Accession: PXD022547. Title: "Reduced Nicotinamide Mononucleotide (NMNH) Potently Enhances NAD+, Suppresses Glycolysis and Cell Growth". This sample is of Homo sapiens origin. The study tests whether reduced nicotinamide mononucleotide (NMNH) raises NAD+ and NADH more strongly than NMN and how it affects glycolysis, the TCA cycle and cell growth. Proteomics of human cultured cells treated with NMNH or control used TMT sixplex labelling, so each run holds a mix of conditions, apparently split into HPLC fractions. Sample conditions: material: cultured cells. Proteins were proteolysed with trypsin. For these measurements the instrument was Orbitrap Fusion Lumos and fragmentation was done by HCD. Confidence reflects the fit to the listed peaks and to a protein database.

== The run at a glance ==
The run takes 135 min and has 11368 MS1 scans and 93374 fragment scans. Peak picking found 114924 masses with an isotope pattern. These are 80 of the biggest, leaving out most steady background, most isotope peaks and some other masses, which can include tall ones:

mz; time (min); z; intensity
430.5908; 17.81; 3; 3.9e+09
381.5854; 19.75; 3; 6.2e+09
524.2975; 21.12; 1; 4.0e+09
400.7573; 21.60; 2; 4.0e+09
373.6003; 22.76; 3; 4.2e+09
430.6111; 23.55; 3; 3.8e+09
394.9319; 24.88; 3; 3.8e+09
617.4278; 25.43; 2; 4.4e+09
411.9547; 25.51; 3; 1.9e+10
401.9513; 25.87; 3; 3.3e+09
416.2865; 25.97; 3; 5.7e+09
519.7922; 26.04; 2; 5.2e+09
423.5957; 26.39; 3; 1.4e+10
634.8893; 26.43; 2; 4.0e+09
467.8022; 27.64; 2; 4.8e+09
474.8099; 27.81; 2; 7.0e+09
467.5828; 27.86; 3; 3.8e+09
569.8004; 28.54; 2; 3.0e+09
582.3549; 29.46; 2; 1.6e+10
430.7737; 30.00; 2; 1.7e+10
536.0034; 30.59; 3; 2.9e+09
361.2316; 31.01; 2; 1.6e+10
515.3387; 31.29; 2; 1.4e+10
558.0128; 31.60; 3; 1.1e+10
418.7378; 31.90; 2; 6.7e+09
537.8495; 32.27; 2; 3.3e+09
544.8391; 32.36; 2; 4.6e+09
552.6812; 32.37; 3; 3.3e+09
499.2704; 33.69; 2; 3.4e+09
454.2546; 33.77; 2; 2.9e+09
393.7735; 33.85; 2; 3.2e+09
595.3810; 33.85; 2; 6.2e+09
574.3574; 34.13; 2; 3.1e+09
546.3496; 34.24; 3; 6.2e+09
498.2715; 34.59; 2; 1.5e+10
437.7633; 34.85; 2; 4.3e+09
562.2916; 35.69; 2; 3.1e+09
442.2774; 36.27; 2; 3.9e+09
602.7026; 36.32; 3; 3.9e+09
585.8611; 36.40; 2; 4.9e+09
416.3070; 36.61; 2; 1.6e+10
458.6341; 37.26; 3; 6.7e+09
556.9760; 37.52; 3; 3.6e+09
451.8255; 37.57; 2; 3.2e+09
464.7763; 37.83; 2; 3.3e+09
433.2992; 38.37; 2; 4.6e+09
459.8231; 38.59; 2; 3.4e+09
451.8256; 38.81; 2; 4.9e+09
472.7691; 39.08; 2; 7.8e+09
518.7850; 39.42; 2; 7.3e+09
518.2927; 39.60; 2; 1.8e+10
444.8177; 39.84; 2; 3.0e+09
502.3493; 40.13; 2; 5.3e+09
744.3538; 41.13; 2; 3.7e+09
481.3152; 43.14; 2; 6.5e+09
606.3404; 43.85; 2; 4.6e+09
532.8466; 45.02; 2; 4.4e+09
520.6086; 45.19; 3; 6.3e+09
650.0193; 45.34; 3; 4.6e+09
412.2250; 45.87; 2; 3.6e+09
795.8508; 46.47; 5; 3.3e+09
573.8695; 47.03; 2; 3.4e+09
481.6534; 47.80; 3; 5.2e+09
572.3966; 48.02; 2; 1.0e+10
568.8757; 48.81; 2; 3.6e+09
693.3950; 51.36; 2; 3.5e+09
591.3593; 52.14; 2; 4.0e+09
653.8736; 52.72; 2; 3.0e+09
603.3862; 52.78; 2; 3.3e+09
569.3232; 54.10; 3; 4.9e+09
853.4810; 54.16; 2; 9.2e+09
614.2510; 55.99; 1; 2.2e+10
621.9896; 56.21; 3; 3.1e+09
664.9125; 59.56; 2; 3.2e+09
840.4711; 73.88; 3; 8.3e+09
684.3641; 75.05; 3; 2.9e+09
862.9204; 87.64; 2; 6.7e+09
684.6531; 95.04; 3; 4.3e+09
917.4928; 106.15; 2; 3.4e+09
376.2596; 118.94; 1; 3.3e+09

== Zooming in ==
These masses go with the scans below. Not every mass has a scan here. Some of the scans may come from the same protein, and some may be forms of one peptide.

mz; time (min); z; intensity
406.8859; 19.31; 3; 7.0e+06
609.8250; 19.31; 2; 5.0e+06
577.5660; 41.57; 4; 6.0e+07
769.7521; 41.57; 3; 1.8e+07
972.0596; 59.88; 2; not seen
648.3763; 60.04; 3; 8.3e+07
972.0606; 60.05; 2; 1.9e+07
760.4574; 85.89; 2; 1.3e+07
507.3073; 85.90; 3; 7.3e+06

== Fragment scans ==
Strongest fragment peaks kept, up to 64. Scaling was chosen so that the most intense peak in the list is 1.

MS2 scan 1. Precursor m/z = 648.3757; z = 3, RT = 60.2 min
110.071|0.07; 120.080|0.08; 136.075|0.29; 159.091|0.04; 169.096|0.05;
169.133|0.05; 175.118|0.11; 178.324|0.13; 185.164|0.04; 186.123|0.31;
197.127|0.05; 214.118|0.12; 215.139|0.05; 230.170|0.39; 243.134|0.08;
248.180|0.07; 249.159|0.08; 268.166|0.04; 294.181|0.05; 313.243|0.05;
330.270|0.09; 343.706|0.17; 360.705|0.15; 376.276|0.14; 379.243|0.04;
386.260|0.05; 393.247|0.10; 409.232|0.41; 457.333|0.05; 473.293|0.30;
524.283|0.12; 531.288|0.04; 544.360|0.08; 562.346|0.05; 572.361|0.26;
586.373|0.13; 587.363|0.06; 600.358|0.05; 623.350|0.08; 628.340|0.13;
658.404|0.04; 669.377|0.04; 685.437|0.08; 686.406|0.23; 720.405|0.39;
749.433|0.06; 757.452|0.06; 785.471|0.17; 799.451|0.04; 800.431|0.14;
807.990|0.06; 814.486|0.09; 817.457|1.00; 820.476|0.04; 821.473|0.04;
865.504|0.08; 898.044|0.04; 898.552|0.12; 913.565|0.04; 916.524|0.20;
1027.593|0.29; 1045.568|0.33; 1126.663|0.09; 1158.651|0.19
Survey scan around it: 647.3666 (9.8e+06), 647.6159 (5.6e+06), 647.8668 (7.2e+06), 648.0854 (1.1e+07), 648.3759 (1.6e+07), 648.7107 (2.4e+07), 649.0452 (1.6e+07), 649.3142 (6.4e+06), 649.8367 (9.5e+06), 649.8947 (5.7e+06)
Possible peptides:
1. NVDK[TMT6plex]VLEVPPVVYSR (prob. 99%)
Source protein: Cytosolic acyl coenzyme A thioester hydrolase (ACOT7, O00154)
Fragment matches:
136.075: Imm-Y
169.133: int(VP-CO)
175.118: y1
186.123: a2
197.127: int(VP)
214.118: b2
215.139: int(LE-CO)
230.170: tag ion
243.134: int(LE)
294.181: int(VPP)
343.706: b4²⁺
360.705: y6²⁺
393.247: int(VPPV)
409.232: y7²⁺
457.333: int(K[TMT6plex]V)
473.293: int(DK[TMT6plex])
524.283: y4
572.361: int(VDK[TMT6plex])
623.350: y5
658.404: a4
669.377: b4-NH3
686.406: b4
720.405: y6
785.471: b5
799.451: y7-H2O
800.431: y7-NH3
807.990: y12²⁺
817.457: y7
865.504: y13²⁺
898.552: b6
916.524: y8
1027.593: b7
1045.568: y9
1126.663: b8
1158.651: y10

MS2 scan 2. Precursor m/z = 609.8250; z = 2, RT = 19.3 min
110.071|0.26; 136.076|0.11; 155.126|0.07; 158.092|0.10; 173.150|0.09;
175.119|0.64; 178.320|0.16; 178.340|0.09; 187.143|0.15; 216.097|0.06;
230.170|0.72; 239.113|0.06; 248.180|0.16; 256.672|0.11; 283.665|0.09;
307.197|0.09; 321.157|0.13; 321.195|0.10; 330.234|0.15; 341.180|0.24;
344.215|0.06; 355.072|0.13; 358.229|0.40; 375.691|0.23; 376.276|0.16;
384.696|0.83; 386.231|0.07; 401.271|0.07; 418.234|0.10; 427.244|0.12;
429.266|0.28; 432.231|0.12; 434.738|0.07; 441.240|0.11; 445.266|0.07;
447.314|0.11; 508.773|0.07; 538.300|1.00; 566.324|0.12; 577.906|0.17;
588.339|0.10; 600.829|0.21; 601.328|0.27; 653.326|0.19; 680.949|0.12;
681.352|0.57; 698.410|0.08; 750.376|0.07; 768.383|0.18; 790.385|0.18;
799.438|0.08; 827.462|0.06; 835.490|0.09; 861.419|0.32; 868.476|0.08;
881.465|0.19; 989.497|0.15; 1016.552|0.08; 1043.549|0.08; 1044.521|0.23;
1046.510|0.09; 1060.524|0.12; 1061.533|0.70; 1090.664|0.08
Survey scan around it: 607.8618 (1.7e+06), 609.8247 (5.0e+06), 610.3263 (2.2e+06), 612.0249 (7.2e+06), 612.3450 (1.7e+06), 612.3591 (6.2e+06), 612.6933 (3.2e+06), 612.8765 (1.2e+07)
Possible peptides:
1. [TMT6plex]-QAHDSLYR (prob. 99%)
Source protein: Protein tweety homolog 3 (TTYH3, Q9C0H2)
Fragment matches:
110.071: Imm-H
136.076: Imm-Y
158.092: y1-NH3
175.119: y1
230.170: tag ion
321.157: y2-NH3
330.234: a1
341.180: b4²⁺
358.229: b1
375.691: b5-H2O²⁺
384.696: b5²⁺
401.271: a2
429.266: b2
432.231: b6-H2O²⁺
441.240: b6²⁺
538.300: y4
566.324: b3
653.326: y5
681.352: b4
750.376: b5-H2O
768.383: b5
790.385: y6
861.419: y7
881.465: b6

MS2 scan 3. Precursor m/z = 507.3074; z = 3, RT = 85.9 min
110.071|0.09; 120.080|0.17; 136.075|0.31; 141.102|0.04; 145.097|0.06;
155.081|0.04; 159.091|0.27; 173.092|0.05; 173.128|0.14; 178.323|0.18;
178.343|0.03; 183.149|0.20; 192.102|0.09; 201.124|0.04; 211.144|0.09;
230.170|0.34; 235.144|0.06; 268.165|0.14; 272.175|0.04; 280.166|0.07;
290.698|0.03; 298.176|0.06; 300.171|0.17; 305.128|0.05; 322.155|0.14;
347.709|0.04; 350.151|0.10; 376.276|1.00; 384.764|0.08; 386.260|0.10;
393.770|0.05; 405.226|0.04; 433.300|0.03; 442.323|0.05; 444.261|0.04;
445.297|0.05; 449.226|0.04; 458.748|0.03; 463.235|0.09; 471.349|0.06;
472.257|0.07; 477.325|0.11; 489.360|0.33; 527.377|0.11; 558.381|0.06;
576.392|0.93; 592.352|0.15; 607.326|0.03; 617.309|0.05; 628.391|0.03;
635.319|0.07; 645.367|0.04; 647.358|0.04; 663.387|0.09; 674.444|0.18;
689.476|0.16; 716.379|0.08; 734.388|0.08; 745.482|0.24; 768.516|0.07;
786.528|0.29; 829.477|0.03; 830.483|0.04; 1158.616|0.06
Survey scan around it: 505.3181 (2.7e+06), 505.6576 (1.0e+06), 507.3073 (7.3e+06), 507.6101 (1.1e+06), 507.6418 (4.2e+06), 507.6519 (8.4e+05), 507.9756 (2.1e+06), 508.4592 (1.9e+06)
Possible peptides:
1. ATLWYVPLSLK[TMT6plex] (prob. 99%)
Source protein: Cytosolic acyl coenzyme A thioester hydrolase (ACOT7, O00154)
Fragment matches:
136.075: Imm-Y
145.097: a2
155.081: b2-H2O
159.091: Imm-W
173.092: b2
173.128: int(LS-CO)
183.149: int(PL-CO)
201.124: int(LS)
211.144: int(PL)
230.170: tag ion
268.165: b3-H2O
272.175: int(LW-CO)
280.166: int(PLS-H2O)
298.176: int(PLS)
300.171: int(LW)
322.155: int(WY-CO)
350.151: int(WY)
376.276: y1
384.764: y5-H2O²⁺
393.770: y5²⁺
444.261: a4
463.235: int(LWY)
471.349: y2-H2O
472.257: b4
489.360: y2
558.381: y3-H2O
576.392: y3
607.326: a5
617.309: b5-H2O
635.319: b5
689.476: y4
716.379: b6-H2O
734.388: b6
768.516: y5-H2O
786.528: y5

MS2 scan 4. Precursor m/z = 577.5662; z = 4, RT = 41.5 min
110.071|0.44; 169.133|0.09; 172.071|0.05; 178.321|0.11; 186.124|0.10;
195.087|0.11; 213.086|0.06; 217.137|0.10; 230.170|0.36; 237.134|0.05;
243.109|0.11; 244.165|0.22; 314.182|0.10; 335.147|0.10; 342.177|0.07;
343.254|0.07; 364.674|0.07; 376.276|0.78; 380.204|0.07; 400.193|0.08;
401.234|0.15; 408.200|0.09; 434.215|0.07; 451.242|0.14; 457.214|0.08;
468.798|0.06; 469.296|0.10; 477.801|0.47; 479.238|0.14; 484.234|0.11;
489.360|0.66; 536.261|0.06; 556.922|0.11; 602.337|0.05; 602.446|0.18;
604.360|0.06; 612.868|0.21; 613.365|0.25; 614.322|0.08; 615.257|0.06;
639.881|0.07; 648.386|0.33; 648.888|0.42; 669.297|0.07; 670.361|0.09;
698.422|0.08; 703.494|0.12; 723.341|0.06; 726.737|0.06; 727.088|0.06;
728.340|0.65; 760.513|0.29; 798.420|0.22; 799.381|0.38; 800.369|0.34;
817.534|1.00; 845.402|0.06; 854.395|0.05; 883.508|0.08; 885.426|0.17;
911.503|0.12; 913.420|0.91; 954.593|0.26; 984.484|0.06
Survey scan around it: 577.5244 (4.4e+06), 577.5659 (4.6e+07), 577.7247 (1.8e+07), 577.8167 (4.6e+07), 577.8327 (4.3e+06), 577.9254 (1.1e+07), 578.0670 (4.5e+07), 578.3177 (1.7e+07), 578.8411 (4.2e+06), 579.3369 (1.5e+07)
Possible peptides:
1. IMRPDDANVAGNVHGGTILK[TMT6plex] (prob. 99%)
Source protein: Cytosolic acyl coenzyme A thioester hydrolase (ACOT7, O00154)
Fragment matches:
110.071: Imm-H
172.071: int(GN)
195.087: int(HG)
213.086: int(PD)
217.137: a2
230.170: tag ion
237.134: int(VH)
243.109: int(AGN)
342.177: int(NVAG)
364.674: b6²⁺
376.276: y1
400.193: b7²⁺
401.234: b3
408.200: int(GNVH)
457.214: b8²⁺
468.798: y7-H2O²⁺
477.801: y7²⁺
489.360: y2
602.446: y3
604.360: y10-NH3²⁺
612.868: y10²⁺
613.365: y10²⁺ 13C
648.386: y11²⁺
648.888: y11²⁺ 13C
703.494: y4
728.340: b6
760.513: y5
799.381: b7
817.534: y6
885.426: a8
913.420: b8
954.593: y7

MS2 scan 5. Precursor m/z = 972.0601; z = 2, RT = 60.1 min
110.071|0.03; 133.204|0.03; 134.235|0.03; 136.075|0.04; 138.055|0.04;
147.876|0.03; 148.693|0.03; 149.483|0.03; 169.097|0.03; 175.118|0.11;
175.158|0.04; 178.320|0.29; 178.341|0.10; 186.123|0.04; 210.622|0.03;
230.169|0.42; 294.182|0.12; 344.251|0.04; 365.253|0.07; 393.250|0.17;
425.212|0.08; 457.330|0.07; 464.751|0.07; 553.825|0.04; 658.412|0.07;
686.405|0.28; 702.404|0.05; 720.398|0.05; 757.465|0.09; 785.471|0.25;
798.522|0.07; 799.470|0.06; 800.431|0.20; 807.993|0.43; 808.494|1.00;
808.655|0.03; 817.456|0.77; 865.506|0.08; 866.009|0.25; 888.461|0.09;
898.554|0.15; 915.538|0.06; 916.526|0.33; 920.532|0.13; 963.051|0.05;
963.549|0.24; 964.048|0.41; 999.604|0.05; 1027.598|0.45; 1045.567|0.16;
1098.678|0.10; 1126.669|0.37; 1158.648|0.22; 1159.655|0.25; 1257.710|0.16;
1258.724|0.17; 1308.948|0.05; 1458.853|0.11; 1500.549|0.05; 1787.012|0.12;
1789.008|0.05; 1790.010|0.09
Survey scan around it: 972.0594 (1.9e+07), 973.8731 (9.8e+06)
Same neutral mass as scan 1, at another charge and at about the same time. The peaks in common include scan 1's y1, y6, y7, y8, y9, y10, y12²⁺ and y13²⁺.
Possible peptides:
1. NVDK[TMT6plex]VLEVPPVVYSR (prob. 99%)
Source protein: Cytosolic acyl coenzyme A thioester hydrolase (ACOT7, O00154)
Fragment matches:
136.075: Imm-Y
175.118: y1
186.123: a2
230.169: tag ion
294.182: int(VPP)
393.250: int(VPPV)
425.212: y3
457.330: int(K[TMT6plex]V)
658.412: a4
686.405: b4
720.398: y6
785.471: b5
799.470: y12-NH3²⁺
800.431: y7-NH3
807.993: y12²⁺
817.456: y7
865.506: y13²⁺
898.554: b6
916.526: y8
963.051: precursor-H2O²⁺
963.549: precursor-NH3²⁺
964.048: precursor-NH3²⁺ 13C
999.604: a7
1027.598: b7
1045.567: y9
1098.678: a8
1126.669: b8
1158.648: y10
1159.655: y10 13C
1257.710: y11
1258.724: y11 13C

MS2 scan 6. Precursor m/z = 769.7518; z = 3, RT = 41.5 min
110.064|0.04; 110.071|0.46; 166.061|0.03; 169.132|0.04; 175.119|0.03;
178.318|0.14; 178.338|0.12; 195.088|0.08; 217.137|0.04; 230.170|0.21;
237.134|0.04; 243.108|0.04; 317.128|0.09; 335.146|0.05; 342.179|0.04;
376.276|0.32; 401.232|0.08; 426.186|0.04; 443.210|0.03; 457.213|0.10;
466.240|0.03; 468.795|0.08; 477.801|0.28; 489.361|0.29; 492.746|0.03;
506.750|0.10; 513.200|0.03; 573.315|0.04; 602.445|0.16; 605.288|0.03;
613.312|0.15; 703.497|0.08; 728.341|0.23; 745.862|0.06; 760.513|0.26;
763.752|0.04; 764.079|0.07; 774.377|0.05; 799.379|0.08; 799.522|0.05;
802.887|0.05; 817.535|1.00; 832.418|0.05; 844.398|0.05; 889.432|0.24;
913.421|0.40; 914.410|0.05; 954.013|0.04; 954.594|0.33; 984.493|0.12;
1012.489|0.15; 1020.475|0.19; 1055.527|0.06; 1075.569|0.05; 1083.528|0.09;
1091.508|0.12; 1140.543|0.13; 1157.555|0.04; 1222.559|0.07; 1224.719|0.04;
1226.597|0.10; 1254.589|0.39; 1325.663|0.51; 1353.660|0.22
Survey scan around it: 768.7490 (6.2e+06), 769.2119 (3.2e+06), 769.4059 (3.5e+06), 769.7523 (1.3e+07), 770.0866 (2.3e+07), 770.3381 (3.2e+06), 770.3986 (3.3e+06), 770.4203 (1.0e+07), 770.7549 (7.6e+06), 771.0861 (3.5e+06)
The same neutral mass as scan 4, in a different charge state and at about the same time. Recurring here: that scan's y1, y2, y3, y4, y5, y6, y7 and y7²⁺.
Possible peptides:
1. IMRPDDANVAGNVHGGTILK[TMT6plex] (prob. 99%)
Source protein: Cytosolic acyl coenzyme A thioester hydrolase (ACOT7, O00154)
Fragment matches:
110.071: Imm-H
195.088: int(HG)
217.137: a2
230.170: tag ion
237.134: int(VH)
243.108: int(AGN)
342.179: int(NVAG)
376.276: y1
401.232: b3
457.213: b8²⁺
468.795: y7-H2O²⁺
477.801: y7²⁺
489.361: y2
506.750: b9²⁺
602.445: y3
613.312: b5
703.497: y4
728.341: b6
745.862: b14²⁺
760.513: y5
763.752: precursor-H2O³⁺
764.079: precursor-NH3³⁺
774.377: b15²⁺
799.379: b7
799.522: y6-H2O
802.887: b16²⁺
817.535: y6
844.398: b17-H2O²⁺
913.421: b8
954.013: y17²⁺
954.594: y7
984.493: a9
1012.489: b9
1055.527: a10
1083.528: b10
1140.543: b11
1224.719: y10
1226.597: a12
1254.589: b12
1325.663: a13
1353.660: b13

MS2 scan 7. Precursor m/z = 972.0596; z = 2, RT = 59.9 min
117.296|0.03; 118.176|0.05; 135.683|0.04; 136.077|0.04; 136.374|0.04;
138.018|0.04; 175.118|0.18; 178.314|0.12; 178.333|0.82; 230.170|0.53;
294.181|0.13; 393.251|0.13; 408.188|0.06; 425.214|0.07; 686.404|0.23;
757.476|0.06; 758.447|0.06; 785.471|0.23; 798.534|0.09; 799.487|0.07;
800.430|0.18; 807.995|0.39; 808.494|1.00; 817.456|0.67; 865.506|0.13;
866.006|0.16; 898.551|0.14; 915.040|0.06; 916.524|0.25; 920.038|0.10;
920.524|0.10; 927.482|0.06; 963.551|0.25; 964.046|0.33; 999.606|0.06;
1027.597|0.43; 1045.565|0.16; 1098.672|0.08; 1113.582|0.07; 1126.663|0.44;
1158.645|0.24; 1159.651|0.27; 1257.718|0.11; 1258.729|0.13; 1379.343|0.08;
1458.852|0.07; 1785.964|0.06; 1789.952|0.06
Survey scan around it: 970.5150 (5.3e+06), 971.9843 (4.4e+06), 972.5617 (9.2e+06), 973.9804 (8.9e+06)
The same neutral mass as scan 1, in a different charge state and at about the same time. Shared peaks include scan 1's b8, y1, y7, y8, y9, y10, y12²⁺ and y13²⁺.
Possible peptides:
1. NVDK[TMT6plex]VLEVPPVVYSR (prob. 99%)
Source protein: Cytosolic acyl coenzyme A thioester hydrolase (ACOT7, O00154)
Fragment matches:
136.077: Imm-Y
175.118: y1
230.170: tag ion
294.181: int(VPP)
393.251: int(VPPV)
408.188: y3-NH3
425.214: y3
686.404: b4
757.476: a5
785.471: b5
800.430: y7-NH3
807.995: y12²⁺
817.456: y7
865.506: y13²⁺
866.006: y13²⁺ 13C
898.551: b6
915.040: y14²⁺
916.524: y8
963.551: precursor-NH3²⁺
964.046: precursor-NH3²⁺ 13C
999.606: a7
1027.597: b7
1045.565: y9
1098.672: a8
1126.663: b8
1158.645: y10
1159.651: y10 13C
1257.718: y11
1258.729: y11 13C

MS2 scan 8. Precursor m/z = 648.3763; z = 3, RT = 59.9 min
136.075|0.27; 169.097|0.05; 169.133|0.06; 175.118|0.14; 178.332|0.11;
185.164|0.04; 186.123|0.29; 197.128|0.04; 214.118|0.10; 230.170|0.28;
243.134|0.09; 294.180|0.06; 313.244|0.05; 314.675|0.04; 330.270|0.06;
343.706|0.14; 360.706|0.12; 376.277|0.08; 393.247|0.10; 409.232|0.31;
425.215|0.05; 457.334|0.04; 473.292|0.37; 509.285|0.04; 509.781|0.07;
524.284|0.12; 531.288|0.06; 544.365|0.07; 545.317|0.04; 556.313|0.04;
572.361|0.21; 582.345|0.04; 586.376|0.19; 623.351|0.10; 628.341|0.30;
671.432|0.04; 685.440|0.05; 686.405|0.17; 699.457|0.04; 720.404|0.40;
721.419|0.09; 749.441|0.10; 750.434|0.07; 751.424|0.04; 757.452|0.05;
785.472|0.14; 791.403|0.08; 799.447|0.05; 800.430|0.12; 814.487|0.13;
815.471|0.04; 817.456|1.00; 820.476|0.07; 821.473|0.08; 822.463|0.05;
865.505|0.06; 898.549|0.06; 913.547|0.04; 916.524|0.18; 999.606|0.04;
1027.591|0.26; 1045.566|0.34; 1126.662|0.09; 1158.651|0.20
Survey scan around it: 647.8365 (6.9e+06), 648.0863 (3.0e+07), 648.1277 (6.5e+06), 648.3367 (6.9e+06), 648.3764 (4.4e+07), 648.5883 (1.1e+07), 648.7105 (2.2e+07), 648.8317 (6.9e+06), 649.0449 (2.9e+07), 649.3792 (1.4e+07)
Same neutral mass as scan 5, in a different charge state and at about the same time. The peaks in common include scan 5's y1, y3, y6, y7, y8, y9, y10 and y13²⁺.
Possible peptides:
1. NVDK[TMT6plex]VLEVPPVVYSR (prob. 99%)
Source protein: Cytosolic acyl coenzyme A thioester hydrolase (ACOT7, O00154)
Fragment matches:
136.075: Imm-Y
169.133: int(VP-CO)
175.118: y1
186.123: a2
197.128: int(VP)
214.118: b2
230.170: tag ion
243.134: int(LE)
294.180: int(VPP)
343.706: b4²⁺
360.706: y6²⁺
393.247: int(VPPV)
409.232: y7²⁺
425.215: y3
457.334: int(K[TMT6plex]V)
473.292: int(DK[TMT6plex])
524.284: y4
556.313: int(PPVVY)
572.361: int(VDK[TMT6plex])
623.351: y5
671.432: int(VDK[TMT6plex]V)
685.440: int(DK[TMT6plex]VL)
686.405: b4
699.457: int(K[TMT6plex]VLE)
720.404: y6
785.472: b5
799.447: y7-H2O
800.430: y7-NH3
817.456: y7
865.505: y13²⁺
898.549: b6
916.524: y8
999.606: a7
1027.591: b7
1045.566: y9
1126.662: b8
1158.651: y10

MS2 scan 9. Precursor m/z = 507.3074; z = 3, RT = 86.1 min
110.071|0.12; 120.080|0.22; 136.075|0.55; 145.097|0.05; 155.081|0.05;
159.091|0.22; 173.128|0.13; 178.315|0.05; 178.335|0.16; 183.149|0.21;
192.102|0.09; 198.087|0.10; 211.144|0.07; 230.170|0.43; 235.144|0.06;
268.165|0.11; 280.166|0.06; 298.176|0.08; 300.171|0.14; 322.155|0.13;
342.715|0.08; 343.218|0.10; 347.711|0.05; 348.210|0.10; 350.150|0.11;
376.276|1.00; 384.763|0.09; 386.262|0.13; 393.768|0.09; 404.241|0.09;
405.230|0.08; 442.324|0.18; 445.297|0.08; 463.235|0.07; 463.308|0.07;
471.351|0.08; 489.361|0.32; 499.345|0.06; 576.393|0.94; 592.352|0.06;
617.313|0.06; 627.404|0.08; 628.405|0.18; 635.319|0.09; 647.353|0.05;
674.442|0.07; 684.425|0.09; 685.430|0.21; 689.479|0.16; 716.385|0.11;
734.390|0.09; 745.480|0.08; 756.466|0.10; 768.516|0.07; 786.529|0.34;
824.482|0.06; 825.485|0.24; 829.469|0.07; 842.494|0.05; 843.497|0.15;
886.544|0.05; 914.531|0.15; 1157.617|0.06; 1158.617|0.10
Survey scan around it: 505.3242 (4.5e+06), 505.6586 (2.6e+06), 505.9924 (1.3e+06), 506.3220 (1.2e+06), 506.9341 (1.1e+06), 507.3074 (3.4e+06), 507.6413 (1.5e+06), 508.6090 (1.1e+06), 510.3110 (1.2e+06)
The same precursor as scan 3 and at about the same time. Shared peaks include scan 3's b5, b6, y1, y2, y3, y4, y5 and y5²⁺.
Possible peptides:
1. ATLWYVPLSLK[TMT6plex] (prob. 99%)
Source protein: Cytosolic acyl coenzyme A thioester hydrolase (ACOT7, O00154)
Fragment matches:
136.075: Imm-Y
145.097: a2
155.081: b2-H2O
159.091: Imm-W
183.149: int(PL-CO)
211.144: int(PL)
230.170: tag ion
268.165: b3-H2O
280.166: int(PLS-H2O)
298.176: int(PLS)
300.171: int(LW)
322.155: int(WY-CO)
350.150: int(WY)
376.276: y1
384.763: y5-H2O²⁺
393.768: y5²⁺
463.235: int(LWY)
471.351: y2-H2O
489.361: y2
576.393: y3
617.313: b5-H2O
635.319: b5
689.479: y4
716.385: b6-H2O
734.390: b6
768.516: y5-H2O
786.529: y5

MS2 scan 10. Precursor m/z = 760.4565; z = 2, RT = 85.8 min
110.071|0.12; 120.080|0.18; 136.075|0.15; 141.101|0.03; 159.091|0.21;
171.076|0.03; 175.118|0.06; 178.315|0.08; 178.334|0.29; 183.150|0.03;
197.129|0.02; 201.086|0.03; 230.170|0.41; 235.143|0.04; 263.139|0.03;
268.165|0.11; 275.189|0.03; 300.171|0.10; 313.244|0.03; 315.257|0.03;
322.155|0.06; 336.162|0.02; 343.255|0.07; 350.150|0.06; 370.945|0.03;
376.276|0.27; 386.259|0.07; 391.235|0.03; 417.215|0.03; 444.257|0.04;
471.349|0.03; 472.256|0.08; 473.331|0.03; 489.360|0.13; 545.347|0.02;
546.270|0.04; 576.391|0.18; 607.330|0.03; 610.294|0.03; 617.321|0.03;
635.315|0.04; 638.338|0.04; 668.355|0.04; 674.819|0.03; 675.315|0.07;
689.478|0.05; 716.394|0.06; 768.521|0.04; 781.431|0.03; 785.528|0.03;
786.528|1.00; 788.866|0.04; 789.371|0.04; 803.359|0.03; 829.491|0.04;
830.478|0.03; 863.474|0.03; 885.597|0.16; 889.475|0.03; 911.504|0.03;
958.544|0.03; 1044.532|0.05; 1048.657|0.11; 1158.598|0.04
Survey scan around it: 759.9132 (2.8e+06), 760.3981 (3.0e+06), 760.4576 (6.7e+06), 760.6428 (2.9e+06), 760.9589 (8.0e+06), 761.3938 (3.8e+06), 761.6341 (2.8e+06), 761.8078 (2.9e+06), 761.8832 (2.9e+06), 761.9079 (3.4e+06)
The same neutral mass as scan 3, in a different charge state and at about the same time. Shared peaks include that scan's b4, b5, y1, y2, y3, y4 and y5.
Possible peptides:
1. ATLWYVPLSLK[TMT6plex] (prob. 99%)
Source protein: Cytosolic acyl coenzyme A thioester hydrolase (ACOT7, O00154)
Fragment matches:
136.075: Imm-Y
159.091: Imm-W
197.129: int(VP)
230.170: tag ion
235.143: int(YV-CO)
263.139: int(YV)
268.165: b3-H2O
300.171: int(LW)
322.155: int(WY-CO)
350.150: int(WY)
376.276: y1
444.257: a4
471.349: y2-H2O
472.256: b4
489.360: y2
546.270: int(WYVP)
576.391: y3
635.315: b5
689.478: y4
768.521: y5-H2O
786.528: y5
885.597: y6
1048.657: y7

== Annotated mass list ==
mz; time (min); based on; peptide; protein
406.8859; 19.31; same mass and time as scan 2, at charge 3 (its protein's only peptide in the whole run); [TMT6plex]-QAHDSLYR; TTYH3 (rests on one peptide)
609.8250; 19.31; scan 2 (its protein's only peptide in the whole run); [TMT6plex]-QAHDSLYR; TTYH3 (rests on one peptide)
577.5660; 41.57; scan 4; IMRPDDANVAGNVHGGTILK[TMT6plex]; ACOT7
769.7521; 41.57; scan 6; IMRPDDANVAGNVHGGTILK[TMT6plex]; ACOT7
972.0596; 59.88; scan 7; NVDK[TMT6plex]VLEVPPVVYSR; ACOT7
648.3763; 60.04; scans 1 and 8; NVDK[TMT6plex]VLEVPPVVYSR; ACOT7
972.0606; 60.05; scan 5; NVDK[TMT6plex]VLEVPPVVYSR; ACOT7
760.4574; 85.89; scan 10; ATLWYVPLSLK[TMT6plex]; ACOT7
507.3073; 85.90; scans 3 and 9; ATLWYVPLSLK[TMT6plex]; ACOT7

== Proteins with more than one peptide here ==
- Scans 1, 3, 4, 5, 6, 7, 8, 9 and 10: 3 peptides of Cytosolic acyl coenzyme A thioester hydrolase (ACOT7, O00154). These scans cover residues 59-78 and 158-183 of its 380 residues.